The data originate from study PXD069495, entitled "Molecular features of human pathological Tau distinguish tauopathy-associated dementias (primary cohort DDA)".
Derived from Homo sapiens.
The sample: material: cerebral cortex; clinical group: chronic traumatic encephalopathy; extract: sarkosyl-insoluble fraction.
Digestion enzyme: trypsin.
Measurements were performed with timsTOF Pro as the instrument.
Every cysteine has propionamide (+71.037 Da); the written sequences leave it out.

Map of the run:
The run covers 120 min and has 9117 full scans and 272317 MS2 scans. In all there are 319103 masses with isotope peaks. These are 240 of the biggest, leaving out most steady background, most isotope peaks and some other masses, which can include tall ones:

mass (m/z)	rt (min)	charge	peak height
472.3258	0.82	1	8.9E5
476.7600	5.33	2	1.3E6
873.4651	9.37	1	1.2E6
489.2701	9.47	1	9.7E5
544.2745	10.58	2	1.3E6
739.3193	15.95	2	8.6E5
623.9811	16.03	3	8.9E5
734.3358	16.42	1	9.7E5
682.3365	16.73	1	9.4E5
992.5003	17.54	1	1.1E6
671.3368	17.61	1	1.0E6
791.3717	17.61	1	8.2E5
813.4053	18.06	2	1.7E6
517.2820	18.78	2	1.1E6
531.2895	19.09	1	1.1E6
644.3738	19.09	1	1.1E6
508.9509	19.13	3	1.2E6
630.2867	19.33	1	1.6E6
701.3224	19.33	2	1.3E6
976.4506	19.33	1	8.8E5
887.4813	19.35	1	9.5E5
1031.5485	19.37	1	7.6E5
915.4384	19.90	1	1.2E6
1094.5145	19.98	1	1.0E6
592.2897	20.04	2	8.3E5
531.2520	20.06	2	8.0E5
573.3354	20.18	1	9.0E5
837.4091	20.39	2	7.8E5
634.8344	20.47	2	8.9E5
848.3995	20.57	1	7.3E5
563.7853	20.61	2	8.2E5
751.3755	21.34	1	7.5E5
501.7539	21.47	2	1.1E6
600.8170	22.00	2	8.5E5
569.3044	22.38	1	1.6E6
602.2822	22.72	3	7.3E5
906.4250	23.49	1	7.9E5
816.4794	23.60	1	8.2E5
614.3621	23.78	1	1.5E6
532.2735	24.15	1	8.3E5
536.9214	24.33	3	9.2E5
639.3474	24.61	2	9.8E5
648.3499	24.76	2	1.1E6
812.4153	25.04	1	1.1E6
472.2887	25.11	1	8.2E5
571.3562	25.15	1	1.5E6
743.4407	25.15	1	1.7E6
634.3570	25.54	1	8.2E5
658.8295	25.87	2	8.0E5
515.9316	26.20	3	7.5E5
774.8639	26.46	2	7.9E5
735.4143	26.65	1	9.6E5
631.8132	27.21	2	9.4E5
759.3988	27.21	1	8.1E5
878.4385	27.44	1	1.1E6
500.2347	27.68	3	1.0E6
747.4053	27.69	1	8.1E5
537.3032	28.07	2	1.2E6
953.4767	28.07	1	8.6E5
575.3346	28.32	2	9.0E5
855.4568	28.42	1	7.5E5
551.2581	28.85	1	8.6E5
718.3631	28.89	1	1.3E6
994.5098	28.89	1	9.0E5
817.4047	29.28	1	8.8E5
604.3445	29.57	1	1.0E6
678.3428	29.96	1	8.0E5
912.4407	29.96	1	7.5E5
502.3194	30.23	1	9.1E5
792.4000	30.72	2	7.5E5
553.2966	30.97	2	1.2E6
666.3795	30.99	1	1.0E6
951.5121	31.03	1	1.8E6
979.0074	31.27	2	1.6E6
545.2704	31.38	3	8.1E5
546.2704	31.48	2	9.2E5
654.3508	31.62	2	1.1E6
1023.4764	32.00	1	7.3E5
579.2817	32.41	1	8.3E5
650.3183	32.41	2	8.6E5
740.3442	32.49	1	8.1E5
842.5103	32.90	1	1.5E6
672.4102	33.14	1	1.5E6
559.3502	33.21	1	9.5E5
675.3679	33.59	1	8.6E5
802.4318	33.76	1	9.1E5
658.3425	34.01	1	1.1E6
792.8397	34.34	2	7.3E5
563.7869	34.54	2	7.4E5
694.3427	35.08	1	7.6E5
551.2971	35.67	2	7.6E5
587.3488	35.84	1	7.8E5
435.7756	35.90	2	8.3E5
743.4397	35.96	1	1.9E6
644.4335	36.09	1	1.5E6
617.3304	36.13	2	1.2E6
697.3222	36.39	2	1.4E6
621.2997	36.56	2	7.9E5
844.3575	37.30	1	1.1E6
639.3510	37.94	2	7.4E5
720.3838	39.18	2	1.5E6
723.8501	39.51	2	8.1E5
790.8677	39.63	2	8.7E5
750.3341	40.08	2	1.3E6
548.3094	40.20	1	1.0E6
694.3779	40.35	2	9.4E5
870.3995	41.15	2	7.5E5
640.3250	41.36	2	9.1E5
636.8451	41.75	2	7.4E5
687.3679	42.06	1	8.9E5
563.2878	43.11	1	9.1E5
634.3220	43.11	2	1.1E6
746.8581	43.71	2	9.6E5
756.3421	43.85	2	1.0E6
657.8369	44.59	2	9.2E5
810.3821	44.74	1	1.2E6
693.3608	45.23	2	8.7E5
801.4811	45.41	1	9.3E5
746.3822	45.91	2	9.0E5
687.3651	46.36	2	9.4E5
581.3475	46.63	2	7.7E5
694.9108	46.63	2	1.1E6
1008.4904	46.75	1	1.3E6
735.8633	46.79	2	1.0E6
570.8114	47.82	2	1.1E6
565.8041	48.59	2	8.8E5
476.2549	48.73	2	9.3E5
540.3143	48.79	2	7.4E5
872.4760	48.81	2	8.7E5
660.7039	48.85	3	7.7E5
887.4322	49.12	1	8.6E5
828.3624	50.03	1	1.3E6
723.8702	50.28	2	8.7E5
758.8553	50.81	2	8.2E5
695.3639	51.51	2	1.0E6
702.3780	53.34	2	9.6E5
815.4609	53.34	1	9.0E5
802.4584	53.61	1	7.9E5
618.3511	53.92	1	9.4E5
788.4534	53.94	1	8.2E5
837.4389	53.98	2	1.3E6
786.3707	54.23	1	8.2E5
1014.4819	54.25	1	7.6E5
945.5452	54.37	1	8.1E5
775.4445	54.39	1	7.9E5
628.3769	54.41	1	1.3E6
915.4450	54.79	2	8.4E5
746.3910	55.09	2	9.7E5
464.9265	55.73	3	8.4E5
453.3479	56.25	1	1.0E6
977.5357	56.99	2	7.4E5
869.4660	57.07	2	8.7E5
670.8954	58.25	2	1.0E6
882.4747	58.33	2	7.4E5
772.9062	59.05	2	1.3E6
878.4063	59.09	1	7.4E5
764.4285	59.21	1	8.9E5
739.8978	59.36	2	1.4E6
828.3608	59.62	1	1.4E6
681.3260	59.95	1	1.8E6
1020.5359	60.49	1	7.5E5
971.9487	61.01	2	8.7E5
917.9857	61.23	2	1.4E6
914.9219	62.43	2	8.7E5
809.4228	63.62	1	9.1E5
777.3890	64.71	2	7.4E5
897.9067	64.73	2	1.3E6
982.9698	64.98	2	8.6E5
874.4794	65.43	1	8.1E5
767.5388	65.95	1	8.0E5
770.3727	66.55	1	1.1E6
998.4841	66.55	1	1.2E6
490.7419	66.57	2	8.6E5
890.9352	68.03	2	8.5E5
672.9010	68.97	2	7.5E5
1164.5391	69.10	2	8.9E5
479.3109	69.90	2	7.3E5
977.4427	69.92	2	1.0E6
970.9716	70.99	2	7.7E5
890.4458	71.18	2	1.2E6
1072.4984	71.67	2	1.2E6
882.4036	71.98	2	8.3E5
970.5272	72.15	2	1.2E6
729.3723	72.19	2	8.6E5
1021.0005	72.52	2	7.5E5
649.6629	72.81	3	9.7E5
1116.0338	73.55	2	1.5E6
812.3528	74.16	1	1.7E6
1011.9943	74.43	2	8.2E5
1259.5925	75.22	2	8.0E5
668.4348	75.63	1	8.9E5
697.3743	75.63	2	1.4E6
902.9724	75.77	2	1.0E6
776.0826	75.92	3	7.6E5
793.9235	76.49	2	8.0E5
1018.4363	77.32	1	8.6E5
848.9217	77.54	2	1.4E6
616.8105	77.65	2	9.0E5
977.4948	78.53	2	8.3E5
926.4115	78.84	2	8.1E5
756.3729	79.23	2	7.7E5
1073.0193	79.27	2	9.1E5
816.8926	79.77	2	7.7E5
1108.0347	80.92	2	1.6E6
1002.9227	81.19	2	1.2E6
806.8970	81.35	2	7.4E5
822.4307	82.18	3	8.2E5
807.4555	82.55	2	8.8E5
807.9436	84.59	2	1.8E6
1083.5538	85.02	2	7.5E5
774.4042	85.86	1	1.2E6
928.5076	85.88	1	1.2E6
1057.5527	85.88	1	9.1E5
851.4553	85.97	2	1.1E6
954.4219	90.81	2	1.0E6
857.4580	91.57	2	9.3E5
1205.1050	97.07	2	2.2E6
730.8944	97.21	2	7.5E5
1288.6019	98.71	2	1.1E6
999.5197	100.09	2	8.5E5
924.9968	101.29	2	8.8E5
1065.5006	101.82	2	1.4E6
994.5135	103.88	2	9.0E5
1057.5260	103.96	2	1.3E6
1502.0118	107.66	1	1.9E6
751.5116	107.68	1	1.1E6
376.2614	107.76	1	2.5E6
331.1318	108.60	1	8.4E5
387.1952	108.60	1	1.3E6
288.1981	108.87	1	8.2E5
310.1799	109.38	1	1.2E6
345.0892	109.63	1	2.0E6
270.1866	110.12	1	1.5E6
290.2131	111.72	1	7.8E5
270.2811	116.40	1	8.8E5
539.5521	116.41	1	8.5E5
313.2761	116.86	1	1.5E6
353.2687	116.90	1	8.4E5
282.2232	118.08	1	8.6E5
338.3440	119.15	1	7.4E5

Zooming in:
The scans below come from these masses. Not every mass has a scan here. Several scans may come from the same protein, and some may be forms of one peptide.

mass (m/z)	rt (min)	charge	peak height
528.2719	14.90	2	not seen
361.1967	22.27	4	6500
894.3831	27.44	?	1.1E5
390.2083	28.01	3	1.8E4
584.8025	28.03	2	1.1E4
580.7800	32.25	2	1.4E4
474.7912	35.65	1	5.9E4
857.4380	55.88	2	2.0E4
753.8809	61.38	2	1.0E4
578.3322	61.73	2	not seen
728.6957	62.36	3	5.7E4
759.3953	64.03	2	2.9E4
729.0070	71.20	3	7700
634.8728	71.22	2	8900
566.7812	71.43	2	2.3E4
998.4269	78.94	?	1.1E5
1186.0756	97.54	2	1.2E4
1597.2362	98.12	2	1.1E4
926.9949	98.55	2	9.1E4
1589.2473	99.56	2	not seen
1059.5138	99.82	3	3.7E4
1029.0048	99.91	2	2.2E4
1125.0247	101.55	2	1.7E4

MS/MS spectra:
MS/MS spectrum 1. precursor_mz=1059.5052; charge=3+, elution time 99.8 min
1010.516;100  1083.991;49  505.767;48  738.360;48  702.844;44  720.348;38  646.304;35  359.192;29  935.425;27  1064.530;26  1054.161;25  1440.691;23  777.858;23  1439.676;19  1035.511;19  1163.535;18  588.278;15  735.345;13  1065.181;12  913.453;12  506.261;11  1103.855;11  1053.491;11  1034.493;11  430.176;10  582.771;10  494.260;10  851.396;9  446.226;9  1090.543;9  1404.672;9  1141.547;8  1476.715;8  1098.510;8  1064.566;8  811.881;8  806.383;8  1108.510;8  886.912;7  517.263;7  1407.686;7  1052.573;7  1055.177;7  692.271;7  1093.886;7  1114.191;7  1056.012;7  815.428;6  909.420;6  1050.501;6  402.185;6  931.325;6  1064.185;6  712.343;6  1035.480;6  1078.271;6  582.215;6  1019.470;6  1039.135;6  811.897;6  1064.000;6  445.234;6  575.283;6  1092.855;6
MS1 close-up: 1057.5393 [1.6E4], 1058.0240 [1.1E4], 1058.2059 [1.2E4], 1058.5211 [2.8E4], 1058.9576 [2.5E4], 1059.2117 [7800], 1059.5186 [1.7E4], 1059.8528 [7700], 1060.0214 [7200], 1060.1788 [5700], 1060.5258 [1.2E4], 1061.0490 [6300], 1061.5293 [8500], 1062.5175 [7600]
Labelled peaks:
359.192: y3 +PDK
446.226: y4 +S
517.263: y5 +A
646.304: y6 +E
913.453: y9 +PGI
1010.516: y10 +P
505.767: y10++
1141.547: y11 +M
1439.676: y14 +PSN
720.348: y14++
777.858: y15++ +D
851.396: y16++ +F
886.912: y17++ +A
588.278: b5
735.345: b6 +F
806.383: b7 +A
935.425: b8 +E
1034.493: b9 +V
1163.535: b10 +E
1404.672: b12 +QI
1053.491: prec-H2O+++
430.176: PSNM internal
494.260: PPGIE internal
1440.691: y14 M+1
Call: NPVNYFAEVEQIAFDPSNMPPGIEASPDK - 99%

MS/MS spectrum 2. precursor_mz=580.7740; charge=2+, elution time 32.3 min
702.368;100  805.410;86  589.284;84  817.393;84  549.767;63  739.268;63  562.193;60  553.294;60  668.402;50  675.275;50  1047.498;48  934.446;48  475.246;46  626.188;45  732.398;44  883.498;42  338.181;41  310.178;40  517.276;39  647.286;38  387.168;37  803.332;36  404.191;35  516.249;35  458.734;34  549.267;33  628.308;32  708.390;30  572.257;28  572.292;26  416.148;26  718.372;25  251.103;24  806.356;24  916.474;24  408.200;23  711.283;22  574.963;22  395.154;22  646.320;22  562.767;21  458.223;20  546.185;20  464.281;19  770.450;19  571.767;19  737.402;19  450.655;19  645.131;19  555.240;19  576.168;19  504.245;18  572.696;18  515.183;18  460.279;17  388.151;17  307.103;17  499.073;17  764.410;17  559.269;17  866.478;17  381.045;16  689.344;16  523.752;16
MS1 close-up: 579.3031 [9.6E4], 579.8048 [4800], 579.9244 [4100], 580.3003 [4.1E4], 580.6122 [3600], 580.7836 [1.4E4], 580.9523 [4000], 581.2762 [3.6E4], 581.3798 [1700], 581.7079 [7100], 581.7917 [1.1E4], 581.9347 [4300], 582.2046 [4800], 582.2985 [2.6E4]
Labelled peaks:
338.181: y2 +YR
475.246: y3 +H
589.284: y4 +N
702.368: y5 +L
817.393: y6 +D
916.474: y7 +V
458.734: y7++
516.249: y8++ +D
572.257: b5
458.223: y3-NH3
571.767: prec-H2O++
Call: EDVDLNHYR - 99%

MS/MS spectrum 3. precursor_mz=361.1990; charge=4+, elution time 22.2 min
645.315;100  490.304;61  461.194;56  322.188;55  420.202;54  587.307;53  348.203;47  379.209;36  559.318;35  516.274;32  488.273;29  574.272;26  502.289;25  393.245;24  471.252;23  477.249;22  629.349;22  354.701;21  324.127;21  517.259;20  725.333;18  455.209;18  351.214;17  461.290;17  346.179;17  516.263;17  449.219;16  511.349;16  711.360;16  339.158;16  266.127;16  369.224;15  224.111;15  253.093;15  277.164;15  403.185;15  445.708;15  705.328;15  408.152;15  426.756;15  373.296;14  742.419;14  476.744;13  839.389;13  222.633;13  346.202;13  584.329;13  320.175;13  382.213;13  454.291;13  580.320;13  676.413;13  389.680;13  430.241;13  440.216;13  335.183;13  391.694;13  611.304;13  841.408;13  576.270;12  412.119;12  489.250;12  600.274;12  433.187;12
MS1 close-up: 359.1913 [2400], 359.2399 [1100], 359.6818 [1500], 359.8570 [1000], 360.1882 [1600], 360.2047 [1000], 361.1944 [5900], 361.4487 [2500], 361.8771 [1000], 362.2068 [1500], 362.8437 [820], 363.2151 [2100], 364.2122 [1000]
Labelled peaks:
393.245: y3 +VFK
490.304: y4 +P
379.209: b4
629.349: b6 +LH
476.744: b9++ +AHD
516.263: b10-H2O++
351.214: a4
Call: IGHALHAHDPVFK - 90%

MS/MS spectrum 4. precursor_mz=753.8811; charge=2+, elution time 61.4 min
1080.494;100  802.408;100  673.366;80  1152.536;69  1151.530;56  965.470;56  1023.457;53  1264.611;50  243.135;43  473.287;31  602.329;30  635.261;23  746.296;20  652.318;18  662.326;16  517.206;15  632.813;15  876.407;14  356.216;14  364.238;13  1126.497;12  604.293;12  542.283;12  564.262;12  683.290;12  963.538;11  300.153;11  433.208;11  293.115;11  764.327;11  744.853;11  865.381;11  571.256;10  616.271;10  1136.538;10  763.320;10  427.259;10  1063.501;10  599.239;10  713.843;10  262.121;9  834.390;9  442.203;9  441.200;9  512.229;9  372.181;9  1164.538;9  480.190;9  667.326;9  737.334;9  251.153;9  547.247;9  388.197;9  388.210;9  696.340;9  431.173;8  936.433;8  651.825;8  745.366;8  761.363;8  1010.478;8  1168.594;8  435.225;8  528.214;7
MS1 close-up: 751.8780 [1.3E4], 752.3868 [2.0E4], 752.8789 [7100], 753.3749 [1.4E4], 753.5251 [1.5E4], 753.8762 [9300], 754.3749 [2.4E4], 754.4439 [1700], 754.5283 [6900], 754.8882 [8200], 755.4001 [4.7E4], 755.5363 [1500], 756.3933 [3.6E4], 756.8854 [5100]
Labelled peaks:
473.287: y4
602.329: y5 +E
673.366: y6 +A
802.408: y7 +E
965.470: y8 +Y
1080.494: y9 +D
1151.530: y10 +A
1264.611: y11 +L
632.813: y11++
243.135: b2 +LE
356.216: b3 +L
427.259: b4 +A
542.283: b5 +D
834.390: b7 +YE
745.366: prec-NH3++
293.115: YE internal
1152.536: y10 M+1
Call: LELADYEAENLAR - 99%

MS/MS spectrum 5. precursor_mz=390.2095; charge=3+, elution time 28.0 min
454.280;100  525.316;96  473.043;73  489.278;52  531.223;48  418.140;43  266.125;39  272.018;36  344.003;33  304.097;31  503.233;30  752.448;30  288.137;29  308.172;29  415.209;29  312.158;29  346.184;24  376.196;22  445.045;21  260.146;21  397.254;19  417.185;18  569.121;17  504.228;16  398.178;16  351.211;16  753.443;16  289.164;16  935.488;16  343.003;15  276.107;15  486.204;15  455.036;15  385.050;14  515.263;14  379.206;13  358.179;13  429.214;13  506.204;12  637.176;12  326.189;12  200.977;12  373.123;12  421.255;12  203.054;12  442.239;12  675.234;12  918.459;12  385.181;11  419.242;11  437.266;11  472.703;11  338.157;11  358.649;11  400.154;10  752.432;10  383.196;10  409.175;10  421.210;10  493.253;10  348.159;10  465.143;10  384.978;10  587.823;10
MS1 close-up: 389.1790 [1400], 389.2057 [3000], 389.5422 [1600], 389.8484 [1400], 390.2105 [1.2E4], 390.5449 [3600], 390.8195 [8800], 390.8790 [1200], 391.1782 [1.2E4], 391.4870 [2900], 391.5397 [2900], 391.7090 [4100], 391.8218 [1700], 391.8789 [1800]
Labelled peaks:
397.254: y3 +HLK
454.280: y4 +G
525.316: y5 +A
752.448: y7 +NI
288.137: b2 +LC
417.185: b3 +E
531.223: b4 +N
260.146: a2
503.233: a4
266.125: AGH internal
308.172: GHL internal
418.140: CEN internal
Call: LCENIAGHLK - 98%

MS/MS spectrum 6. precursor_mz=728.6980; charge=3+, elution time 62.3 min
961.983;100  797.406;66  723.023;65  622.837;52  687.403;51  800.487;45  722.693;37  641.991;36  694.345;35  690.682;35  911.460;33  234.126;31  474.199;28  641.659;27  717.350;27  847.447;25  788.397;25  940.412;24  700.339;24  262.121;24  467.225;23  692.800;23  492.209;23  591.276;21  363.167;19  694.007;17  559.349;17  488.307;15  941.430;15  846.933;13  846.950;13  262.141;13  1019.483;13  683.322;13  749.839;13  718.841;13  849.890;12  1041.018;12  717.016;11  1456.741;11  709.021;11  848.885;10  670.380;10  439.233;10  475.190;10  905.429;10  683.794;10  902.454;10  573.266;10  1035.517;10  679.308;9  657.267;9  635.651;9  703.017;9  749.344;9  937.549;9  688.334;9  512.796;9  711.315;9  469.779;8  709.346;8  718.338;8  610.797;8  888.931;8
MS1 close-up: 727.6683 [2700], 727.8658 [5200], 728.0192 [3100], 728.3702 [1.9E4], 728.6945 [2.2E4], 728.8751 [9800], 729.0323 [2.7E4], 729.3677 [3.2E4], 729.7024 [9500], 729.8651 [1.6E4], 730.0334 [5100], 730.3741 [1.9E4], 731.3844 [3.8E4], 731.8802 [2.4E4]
Labelled peaks:
262.141: y2 +DK
488.307: y4 +LL
559.349: y5 +A
687.403: y6 +Q
800.487: y7 +I
937.549: y8 +H
512.796: y9++ +S
622.837: y11++ +YG
1456.741: y13 +PD
797.406: y14++ +H
846.933: y15++ +V
911.460: y16++ +E
641.659: y17+++ +T
1035.517: y18++ +F
690.682: y18+++
262.121: b2 +NF
363.167: b3 +T
492.209: b4 +E
591.276: b5 +V
940.412: b8 +HPD
692.800: b12++
749.344: b13++ +I
848.885: b15++ +QA
905.429: b16++ +L
961.983: b17++ +L
1019.483: b18++ +D
670.380: y6-NH3
788.397: y14-H2O++
902.454: y16-H2O++
474.199: b4-H2O
475.190: b4-NH3
573.266: b5-H2O
711.315: b6-NH3
683.794: b12-H2O++
234.126: a2
722.693: prec-H2O+++
723.023: prec-NH3+++
467.225: TEVH internal
657.267: PDYGSH internal
641.991: y17+++ M+1
749.839: b13++ M+1
Call: NFTEVHPDYGSHIQALLDK - 99%

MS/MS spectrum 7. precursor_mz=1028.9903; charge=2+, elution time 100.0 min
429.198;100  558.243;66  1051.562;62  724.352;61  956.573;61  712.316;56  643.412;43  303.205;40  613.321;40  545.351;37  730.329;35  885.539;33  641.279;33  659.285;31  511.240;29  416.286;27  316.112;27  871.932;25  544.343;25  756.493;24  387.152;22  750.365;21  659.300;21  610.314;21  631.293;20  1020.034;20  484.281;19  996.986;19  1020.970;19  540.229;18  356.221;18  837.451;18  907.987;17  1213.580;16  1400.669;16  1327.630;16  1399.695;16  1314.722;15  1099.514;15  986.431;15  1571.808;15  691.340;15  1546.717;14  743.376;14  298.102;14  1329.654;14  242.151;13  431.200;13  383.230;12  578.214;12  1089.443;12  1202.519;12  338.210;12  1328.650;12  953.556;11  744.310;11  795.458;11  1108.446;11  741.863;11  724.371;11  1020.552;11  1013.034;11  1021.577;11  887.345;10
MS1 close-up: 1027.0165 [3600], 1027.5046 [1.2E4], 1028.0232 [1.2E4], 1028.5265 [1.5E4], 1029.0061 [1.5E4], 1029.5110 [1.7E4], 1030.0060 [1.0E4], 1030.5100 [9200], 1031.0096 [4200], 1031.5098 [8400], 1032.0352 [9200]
Labelled peaks: none
Call: no reliable match

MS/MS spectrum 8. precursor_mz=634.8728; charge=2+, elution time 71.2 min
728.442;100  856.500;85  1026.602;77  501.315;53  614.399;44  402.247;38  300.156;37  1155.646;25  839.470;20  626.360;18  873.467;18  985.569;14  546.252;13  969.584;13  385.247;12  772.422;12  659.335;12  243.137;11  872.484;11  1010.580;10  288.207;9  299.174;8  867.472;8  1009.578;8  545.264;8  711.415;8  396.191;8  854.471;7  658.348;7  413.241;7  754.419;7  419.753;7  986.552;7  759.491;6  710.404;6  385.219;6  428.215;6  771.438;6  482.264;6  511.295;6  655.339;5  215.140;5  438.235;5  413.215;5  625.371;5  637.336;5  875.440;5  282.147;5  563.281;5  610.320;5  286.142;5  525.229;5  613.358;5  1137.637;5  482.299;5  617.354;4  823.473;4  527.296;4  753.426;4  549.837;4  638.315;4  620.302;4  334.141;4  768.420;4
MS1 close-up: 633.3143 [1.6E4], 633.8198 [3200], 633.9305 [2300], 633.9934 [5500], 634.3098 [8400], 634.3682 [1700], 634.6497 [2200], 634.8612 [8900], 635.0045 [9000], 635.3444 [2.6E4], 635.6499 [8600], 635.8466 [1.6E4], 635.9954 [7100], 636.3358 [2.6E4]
Labelled peaks:
288.207: y2 +LR
402.247: y3 +N
501.315: y4 +V
614.399: y5 +L
728.442: y6 +N
856.500: y7 +Q
969.584: y8 +L
1026.602: y9 +G
1155.646: y10 +E
243.137: b2 +IE
300.156: b3 +G
413.241: b4 +L
655.339: b6 +QN
768.420: b7 +L
385.219: y3-NH3
711.415: y6-NH3
839.470: y7-NH3
1009.578: y9-NH3
1137.637: y10-H2O
282.147: b3-H2O
637.336: b6-H2O
638.315: b6-NH3
215.140: a2
385.247: a4
626.360: prec-NH3++
299.174: GLQ internal
413.215: GLQN internal
428.215: EGLQ internal
1010.580: y9-NH3 M+1
Call: IEGLQNLVNLR - 99%

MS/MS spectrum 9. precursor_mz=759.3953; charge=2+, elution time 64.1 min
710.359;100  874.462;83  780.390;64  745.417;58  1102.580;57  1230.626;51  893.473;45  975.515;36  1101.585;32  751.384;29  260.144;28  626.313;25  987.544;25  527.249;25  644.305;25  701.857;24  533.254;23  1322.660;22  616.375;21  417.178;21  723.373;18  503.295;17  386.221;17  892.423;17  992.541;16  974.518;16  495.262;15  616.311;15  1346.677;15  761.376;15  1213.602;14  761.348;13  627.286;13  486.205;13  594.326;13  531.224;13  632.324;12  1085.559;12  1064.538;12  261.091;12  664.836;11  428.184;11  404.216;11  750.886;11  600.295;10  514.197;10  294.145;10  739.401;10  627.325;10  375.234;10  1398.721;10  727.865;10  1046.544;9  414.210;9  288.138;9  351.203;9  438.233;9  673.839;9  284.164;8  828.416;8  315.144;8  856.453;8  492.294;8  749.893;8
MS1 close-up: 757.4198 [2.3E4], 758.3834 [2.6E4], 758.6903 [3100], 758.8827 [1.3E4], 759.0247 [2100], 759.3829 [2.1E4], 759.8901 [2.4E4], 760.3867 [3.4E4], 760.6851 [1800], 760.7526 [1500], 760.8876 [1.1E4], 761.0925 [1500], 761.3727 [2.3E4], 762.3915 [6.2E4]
Labelled peaks:
375.234: y3 +SLR
503.295: y4 +Q
616.375: y5 +L
745.417: y6 +E
874.462: y7 +E
987.544: y8 +L
1101.585: y9 +N
1230.626: y10 +E
288.138: b2 +CI
417.178: b3 +E
531.224: b4 +N
644.305: b5 +L
856.453: y7-H2O
1213.602: y10-NH3
514.197: b4-NH3
627.286: b5-NH3
260.144: a2
616.311: a5
Call: CIENLEELQSLR - 90%
Likely also present: VPSENVLGEVGSGFK, 2+, precursor 759.90. Ions: y3 351.203, y4 438.233, y6 594.326, b6 626.313, b7 739.401, y8 780.390, y9 893.473, y10 992.541, y13 1322.660

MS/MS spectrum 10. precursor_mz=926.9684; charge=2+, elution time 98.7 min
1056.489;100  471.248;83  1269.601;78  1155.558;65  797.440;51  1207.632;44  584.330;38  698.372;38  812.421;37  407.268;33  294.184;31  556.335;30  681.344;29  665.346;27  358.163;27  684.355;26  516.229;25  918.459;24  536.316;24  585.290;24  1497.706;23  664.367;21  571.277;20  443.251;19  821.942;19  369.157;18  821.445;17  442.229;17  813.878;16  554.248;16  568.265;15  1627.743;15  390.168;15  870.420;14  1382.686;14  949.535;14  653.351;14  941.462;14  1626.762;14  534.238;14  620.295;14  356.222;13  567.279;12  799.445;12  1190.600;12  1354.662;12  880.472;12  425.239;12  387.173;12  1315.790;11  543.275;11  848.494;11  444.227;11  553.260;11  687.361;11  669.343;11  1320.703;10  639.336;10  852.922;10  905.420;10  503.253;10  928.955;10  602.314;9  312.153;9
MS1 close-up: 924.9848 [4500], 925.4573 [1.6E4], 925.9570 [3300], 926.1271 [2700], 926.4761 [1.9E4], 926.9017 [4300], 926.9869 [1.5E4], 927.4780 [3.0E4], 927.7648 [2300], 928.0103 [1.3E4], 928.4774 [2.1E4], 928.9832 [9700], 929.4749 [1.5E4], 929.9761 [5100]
Labelled peaks:
294.184: y2 +FK
407.268: y3 +I
536.316: y4 +E
665.346: y5 +E
812.421: y6 +F
941.462: y7 +E
1056.489: y8 +D
1155.558: y9 +V
1269.601: y10 +N
1382.686: y11 +L
1497.706: y12 +D
1626.762: y13 +E
813.878: y13++
870.420: y14++ +L
356.222: b3 +ILE
471.248: b4 +D
584.330: b5 +L
698.372: b6 +N
797.440: b7 +V
681.344: b6-NH3
443.251: a4
556.335: a5
918.459: prec-NH3++
358.163: LED internal
442.229: DLNV internal
Call: ILEDLNVDEFEEIFK - 99%

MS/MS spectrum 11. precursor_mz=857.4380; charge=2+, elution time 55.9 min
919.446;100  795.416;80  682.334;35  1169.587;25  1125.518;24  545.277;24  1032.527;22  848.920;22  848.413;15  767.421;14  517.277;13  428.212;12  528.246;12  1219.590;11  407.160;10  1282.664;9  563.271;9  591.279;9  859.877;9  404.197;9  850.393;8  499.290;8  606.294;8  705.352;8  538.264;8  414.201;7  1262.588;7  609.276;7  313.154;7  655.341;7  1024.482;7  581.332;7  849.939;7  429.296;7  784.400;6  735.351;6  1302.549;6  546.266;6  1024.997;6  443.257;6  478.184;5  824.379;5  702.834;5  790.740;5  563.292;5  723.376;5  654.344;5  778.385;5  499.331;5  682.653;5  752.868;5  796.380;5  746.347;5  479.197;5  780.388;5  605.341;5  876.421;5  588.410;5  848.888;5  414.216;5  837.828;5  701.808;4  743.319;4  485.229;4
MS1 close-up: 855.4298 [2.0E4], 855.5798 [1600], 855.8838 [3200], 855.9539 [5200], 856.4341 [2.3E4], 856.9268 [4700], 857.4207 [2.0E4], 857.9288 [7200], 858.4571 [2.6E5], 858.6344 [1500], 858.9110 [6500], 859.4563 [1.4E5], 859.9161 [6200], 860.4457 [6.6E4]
Labelled peaks:
609.276: y4
919.446: y7 +PVN
1032.527: y8 +I
1169.587: y9 +H
1282.664: y10 +L
723.376: y11++ +Y
780.388: y12++ +N
545.277: b5
682.334: b6 +H
795.416: b7 +I
528.246: b5-NH3
778.385: b7-NH3
1262.588: b11-NH3
517.277: a5
767.421: a7
848.413: prec-H2O++
848.920: prec-NH3++
414.216: YLH internal
Call: GPNYLHIPVNCPYR - 99%

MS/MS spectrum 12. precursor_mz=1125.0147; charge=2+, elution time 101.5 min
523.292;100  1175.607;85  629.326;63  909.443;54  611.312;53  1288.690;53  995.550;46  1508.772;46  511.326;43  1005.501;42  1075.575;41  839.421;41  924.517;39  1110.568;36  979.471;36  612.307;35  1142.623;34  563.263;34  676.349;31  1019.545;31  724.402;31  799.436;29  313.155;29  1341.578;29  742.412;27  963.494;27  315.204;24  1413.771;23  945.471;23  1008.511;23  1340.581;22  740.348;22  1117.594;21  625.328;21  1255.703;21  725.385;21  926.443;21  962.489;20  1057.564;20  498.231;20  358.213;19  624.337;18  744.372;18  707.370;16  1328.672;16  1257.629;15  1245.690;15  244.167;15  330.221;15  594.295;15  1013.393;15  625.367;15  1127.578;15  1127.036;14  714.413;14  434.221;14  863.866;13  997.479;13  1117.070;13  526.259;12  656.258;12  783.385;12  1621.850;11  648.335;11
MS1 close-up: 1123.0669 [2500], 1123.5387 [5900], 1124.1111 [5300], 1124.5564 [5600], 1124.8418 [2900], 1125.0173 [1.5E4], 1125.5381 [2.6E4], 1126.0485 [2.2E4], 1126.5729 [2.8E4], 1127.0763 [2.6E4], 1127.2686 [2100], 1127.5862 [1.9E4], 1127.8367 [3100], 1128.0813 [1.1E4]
Labelled peaks:
313.155: y2 +FF
523.292: y4 +PI
624.337: y5 +T
909.443: y8 +GNN
1008.511: y9 +V
656.258: b5
1013.393: b8 +GNW
1340.581: b11 +DLV
1341.578: b11 M+1
Call: FYTEDGNWDLVGNNTPIFF - 90%

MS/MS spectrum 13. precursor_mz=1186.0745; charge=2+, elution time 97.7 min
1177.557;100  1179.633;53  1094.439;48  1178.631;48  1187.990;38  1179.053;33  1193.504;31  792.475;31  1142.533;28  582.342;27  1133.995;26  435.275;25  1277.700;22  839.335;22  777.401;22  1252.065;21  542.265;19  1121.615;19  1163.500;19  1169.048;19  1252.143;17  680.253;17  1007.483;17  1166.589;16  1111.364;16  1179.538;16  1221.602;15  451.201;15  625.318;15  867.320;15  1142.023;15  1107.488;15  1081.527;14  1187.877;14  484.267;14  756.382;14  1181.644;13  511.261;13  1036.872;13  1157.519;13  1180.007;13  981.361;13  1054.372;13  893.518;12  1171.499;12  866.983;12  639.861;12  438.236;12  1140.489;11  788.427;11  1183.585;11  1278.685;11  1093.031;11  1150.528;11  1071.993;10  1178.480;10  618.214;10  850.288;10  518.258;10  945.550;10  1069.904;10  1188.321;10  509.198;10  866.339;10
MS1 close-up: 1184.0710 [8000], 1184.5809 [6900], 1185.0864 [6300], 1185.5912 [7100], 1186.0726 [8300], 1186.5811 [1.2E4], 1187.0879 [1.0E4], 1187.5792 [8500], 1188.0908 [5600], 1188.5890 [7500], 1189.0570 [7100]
Labelled peaks:
435.275: y3 +FIR
582.342: y4 +F
792.475: y6 +PI
893.518: y7 +T
1121.615: y9 +NN
1178.631: y10 +G
1277.700: y11 +V
509.198: b4
680.253: b6 +GN
866.339: b7 +W
981.361: b8 +D
1094.439: b9 +L
1193.504: b10 +V
1177.557: prec-NH3++
1179.633: y10 M+1
Call: YTEDGNWDLVGNNTPIFFIR - 99%

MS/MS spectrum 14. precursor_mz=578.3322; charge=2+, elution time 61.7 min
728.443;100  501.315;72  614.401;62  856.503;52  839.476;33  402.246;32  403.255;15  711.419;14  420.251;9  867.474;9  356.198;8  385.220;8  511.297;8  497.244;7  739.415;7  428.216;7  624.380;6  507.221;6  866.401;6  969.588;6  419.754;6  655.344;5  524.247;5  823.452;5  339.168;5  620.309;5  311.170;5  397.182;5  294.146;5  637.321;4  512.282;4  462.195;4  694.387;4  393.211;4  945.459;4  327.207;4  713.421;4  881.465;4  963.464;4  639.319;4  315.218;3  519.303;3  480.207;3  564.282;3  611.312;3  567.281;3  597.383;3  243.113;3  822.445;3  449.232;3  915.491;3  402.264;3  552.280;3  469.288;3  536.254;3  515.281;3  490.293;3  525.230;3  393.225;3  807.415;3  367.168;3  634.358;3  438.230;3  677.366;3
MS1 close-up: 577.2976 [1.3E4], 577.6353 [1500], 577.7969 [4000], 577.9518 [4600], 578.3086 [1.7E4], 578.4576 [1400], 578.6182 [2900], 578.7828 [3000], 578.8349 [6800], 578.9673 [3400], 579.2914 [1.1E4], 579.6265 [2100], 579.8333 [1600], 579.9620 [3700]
Compared with scan 8, the neutral mass is about 113.08 Da lighter. Shared peaks include scan 8's y3, y4, y5, y6, y7 and y8. Shifted by that mass: that scan's b7 to 655.344 (b6 here).
Labelled peaks:
402.246: y3 +NLR
501.315: y4 +V
614.401: y5 +L
728.443: y6 +N
856.503: y7 +Q
969.588: y8 +L
428.216: b4
655.344: b6 +NL
385.220: y3-NH3
711.419: y6-NH3
839.476: y7-NH3
524.247: b5-H2O
525.230: b5-NH3
Call: EGLQNLVNLR - 99%

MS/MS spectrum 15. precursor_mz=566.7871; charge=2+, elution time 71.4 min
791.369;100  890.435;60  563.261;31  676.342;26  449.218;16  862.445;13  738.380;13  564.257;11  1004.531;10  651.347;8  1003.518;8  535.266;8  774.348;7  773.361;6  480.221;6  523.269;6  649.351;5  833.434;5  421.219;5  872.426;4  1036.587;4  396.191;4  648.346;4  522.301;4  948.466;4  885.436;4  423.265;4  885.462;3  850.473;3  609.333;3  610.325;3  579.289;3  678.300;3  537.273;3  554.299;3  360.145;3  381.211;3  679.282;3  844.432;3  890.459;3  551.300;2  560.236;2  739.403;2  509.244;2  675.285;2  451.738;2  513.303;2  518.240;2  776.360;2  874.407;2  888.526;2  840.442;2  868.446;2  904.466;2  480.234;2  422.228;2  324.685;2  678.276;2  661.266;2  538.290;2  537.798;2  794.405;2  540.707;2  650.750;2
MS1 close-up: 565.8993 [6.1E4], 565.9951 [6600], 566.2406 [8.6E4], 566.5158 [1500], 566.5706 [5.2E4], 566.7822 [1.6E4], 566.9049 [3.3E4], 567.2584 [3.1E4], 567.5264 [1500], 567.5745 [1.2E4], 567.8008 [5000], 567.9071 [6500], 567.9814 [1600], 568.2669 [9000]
Labelled peaks: none
Call: not identified

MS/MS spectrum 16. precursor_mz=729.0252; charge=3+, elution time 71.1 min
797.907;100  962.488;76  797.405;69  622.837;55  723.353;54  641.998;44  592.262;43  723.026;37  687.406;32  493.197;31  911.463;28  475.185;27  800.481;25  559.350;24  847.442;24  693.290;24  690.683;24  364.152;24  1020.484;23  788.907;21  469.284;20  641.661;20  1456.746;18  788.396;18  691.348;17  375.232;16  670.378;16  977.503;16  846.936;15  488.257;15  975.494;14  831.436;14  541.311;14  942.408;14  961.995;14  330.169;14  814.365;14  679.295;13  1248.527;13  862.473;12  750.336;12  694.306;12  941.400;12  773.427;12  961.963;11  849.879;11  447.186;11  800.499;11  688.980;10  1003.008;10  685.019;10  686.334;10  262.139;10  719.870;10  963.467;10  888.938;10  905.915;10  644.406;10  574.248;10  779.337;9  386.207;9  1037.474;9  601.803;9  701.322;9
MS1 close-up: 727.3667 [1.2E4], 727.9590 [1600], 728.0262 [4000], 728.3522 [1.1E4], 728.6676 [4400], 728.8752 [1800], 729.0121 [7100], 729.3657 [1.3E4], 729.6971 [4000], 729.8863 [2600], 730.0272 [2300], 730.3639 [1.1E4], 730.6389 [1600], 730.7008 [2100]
Against scan 6, this peptide measures about 0.98 Da heavier. Shared peaks include that scan's y7, y11++, y13, y14++, y15++, y16++, y17+++ and y18+++. Shifted by that mass, divided by the ion's charge: scan 6's b3 to 364.152, b4 to 493.197, b5 to 592.262, b8 to 941.400, b12++ to 693.290.
Labelled peaks:
262.139: y2 +DK
559.350: y5 +ALL
687.406: y6 +Q
800.481: y7 +I
469.284: y8++ +H
541.311: y10++ +GS
622.837: y11++ +Y
1456.746: y13 +PD
797.405: y14++ +H
846.936: y15++ +V
911.463: y16++ +E
961.995: y17++ +T
641.661: y17+++
690.683: y18+++ +F
364.152: b3 +N(+0.98)FT
493.197: b4 +E
592.262: b5 +V
941.400: b8 +HPD
1248.527: b11 +YGS
693.290: b12++ +H
905.915: b16++
670.378: y6-NH3
719.870: y13-H2O++
788.396: y14-H2O++
788.907: y14-NH3++
475.185: b4-H2O
574.248: b5-H2O
723.026: prec-H2O+++
723.353: prec-NH3+++
330.169: TEV internal
641.998: y17+++ M+1
797.907: y14++ M+1
847.442: y15++ M+1
942.408: b8 M+1
Call: N(+0.98)FTEVHPDYGSHIQALLDK - 98%

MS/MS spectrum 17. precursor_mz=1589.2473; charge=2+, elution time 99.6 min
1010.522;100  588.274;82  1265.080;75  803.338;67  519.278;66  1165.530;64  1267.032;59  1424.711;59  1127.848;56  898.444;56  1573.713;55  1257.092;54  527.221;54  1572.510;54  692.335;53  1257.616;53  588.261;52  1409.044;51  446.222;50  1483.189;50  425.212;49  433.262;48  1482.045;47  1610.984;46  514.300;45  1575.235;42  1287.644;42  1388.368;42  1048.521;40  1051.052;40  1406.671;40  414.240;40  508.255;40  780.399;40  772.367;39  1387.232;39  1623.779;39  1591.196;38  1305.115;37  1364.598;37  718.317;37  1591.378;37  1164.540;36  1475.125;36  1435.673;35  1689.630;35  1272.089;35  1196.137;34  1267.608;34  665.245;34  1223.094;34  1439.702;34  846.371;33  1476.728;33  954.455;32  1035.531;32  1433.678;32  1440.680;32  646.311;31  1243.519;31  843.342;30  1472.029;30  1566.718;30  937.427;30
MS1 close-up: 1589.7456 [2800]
Labelled peaks:
446.222: y4
646.311: y6 +EA
1010.522: y10
1439.702: y14
1433.678: y26++
1483.189: y27++ +V
425.212: b4
588.274: b5 +Y
718.317: b6-NH3
Call: NPVNYFAEVEQIAFDPSNMPPGIEASPDK isolated at M+1 - 30% / NPVNYFAEVEQIAFDPSN(+0.98)MPPGIEASPDK - 15% / NPVNYFAEVEQ(+0.98)IAFDPSNMPPGIEASPDK - 10%

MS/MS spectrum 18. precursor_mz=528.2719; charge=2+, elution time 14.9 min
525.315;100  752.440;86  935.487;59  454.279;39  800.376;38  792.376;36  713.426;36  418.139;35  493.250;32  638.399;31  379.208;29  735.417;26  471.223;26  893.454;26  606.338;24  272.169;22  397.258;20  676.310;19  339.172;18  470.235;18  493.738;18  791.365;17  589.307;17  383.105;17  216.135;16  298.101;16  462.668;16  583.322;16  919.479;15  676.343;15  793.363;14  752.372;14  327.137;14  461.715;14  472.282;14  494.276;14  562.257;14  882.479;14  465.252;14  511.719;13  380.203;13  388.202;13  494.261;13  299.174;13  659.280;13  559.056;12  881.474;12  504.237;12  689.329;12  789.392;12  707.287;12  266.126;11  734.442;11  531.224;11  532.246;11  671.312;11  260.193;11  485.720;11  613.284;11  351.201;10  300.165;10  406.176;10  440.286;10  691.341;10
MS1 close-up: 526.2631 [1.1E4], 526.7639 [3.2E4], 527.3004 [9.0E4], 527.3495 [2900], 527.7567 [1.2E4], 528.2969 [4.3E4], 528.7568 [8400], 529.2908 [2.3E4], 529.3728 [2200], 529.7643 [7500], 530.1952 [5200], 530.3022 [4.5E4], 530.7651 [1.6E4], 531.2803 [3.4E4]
Relative to scan 5, the neutral mass is about 113.08 Da lighter. The peaks in common include that scan's y3, y4, y5 and y7. Shifted by that mass: that scan's b4 to 418.139 (b3 here).
Labelled peaks:
260.193: y2 +LK
397.258: y3 +H
454.279: y4 +G
525.315: y5 +A
638.399: y6 +I
752.440: y7 +N
881.474: y8 +E
418.139: b3 +CEN
531.224: b4 +I
659.280: b6 +AG
735.417: y7-NH3
266.126: AGH internal
379.208: IAGH internal
Call: CENIAGHLK - 99%

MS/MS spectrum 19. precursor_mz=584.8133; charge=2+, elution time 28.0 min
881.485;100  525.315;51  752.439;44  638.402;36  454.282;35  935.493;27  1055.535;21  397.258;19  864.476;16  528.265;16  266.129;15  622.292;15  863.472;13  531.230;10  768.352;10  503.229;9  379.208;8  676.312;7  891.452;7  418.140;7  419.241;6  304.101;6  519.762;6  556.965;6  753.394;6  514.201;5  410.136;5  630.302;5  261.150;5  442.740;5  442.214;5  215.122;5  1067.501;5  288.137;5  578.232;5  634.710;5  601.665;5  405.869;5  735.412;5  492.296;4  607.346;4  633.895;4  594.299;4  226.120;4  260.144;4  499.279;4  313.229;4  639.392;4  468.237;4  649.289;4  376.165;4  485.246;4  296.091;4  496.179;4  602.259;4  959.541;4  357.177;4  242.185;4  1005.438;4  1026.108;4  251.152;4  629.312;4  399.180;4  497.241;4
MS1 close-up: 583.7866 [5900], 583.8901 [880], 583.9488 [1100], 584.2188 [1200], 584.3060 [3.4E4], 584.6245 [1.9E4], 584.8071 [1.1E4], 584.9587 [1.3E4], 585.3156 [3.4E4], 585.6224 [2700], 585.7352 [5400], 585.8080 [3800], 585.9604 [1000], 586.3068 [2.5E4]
Same neutral mass as scan 5, in a different charge state and at about the same time. The peaks in common include that scan's b2, b4, y3, y4, y5 and y7.
Labelled peaks:
397.258: y3 +HLK
454.282: y4 +G
525.315: y5 +A
638.402: y6 +I
752.439: y7 +N
881.485: y8 +E
1055.535: y9 +C
528.265: y9++
288.137: b2 +LC
531.230: b4 +EN
242.185: y2-H2O
735.412: y7-NH3
863.472: y8-H2O
519.762: y9-NH3++
514.201: b4-NH3
260.144: a2
503.229: a4
251.152: HL internal
357.177: ENI internal
379.208: IAGH internal
418.140: CEN internal
Call: LCENIAGHLK - 99%

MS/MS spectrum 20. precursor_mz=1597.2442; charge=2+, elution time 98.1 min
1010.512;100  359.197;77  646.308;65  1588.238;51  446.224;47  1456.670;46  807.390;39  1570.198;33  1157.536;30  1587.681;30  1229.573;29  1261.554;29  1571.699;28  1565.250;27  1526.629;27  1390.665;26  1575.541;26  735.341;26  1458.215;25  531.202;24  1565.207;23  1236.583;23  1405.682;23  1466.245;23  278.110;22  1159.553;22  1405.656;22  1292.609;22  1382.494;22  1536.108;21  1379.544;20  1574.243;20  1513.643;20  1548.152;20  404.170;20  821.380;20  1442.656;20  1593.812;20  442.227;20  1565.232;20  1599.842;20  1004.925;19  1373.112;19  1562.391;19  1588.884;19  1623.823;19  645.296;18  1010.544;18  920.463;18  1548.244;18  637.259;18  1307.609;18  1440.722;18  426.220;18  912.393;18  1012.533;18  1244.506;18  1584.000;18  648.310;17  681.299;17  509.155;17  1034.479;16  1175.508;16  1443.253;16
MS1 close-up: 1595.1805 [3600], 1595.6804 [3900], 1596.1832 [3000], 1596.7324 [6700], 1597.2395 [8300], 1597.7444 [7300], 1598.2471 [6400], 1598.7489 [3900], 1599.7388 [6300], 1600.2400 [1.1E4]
Relative to scan 1, the neutral mass is about 16.98 Da heavier. Recurring here: scan 1's b6, b9, y3, y4, y6 and y10. Shifted by that mass: that scan's y14 to 1456.670.
Labelled peaks:
359.197: y3 +PDK
446.224: y4 +S
646.308: y6 +EA
1010.512: y10
1157.536: y11 +M(+15.99)
1456.670: y14 +PSN(+0.98)
1571.699: y15 +D
735.341: b6
1034.479: b9 +AEV
1565.232: prec-CH4SO++
1588.238: prec-H2O++
442.227: EQIA internal
Call: NPVNYFAEVEQIAFDPSN(+0.98)M(+15.99)PPGIEASPDK - 65%

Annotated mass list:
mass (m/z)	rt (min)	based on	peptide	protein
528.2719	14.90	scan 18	CENIAGHLK	CAT
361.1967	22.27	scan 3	IGHALHAHDPVFK	PHYHD1
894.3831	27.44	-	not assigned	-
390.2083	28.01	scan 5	LCENIAGHLK	CAT
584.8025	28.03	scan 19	LCENIAGHLK	CAT
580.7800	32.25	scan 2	EDVDLNHYR	PPP1R7
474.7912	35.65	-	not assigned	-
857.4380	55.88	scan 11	GPNYLHIPVNCPYR	CAT
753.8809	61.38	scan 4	LELADYEAENLAR	RGS6
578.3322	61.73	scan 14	EGLQNLVNLR	PPP1R7
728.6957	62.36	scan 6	NFTEVHPDYGSHIQALLDK	CAT
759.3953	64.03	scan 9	CIENLEELQSLR	PPP1R7
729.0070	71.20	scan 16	N(+0.98)FTEVHPDYGSHIQALLDK	CAT
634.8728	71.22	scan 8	IEGLQNLVNLR	PPP1R7
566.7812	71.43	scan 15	not assigned	-
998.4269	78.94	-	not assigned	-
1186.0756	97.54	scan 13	YTEDGNWDLVGNNTPIFFIR	CAT
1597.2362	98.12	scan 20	NPVNYFAEVEQIAFDPSN(+0.98)M(+15.99)PPGIEASPDK (uncertain)	CAT, if the peptide is right
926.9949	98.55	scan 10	ILEDLNVDEFEEIFK	FMNL2
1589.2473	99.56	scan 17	NPVNYFAEVEQIAFDPSNMPPGIEASPDK isolated at M+1 (only a guess)	CAT, if the peptide is right
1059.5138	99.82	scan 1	NPVNYFAEVEQIAFDPSNMPPGIEASPDK	CAT
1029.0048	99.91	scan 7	not assigned	-
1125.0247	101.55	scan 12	FYTEDGNWDLVGNNTPIFF	CAT

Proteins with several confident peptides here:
- Scans 1, 5, 6, 11, 12, 13, 16, 18 and 19: 7 peptides of Catalase (CAT, P04040). These scans cover residues 136-156, 321-349, 367-380, 459-468 and 481-499 of its 527 residues. Scans 17 and 20 may belong here too.
- Scans 2, 8, 9 and 14: 4 peptides of Protein phosphatase 1 regulatory subunit 7 (PPP1R7, Q15435). These scans cover residues 79-87, 112-123 and 245-255 of its 360 residues.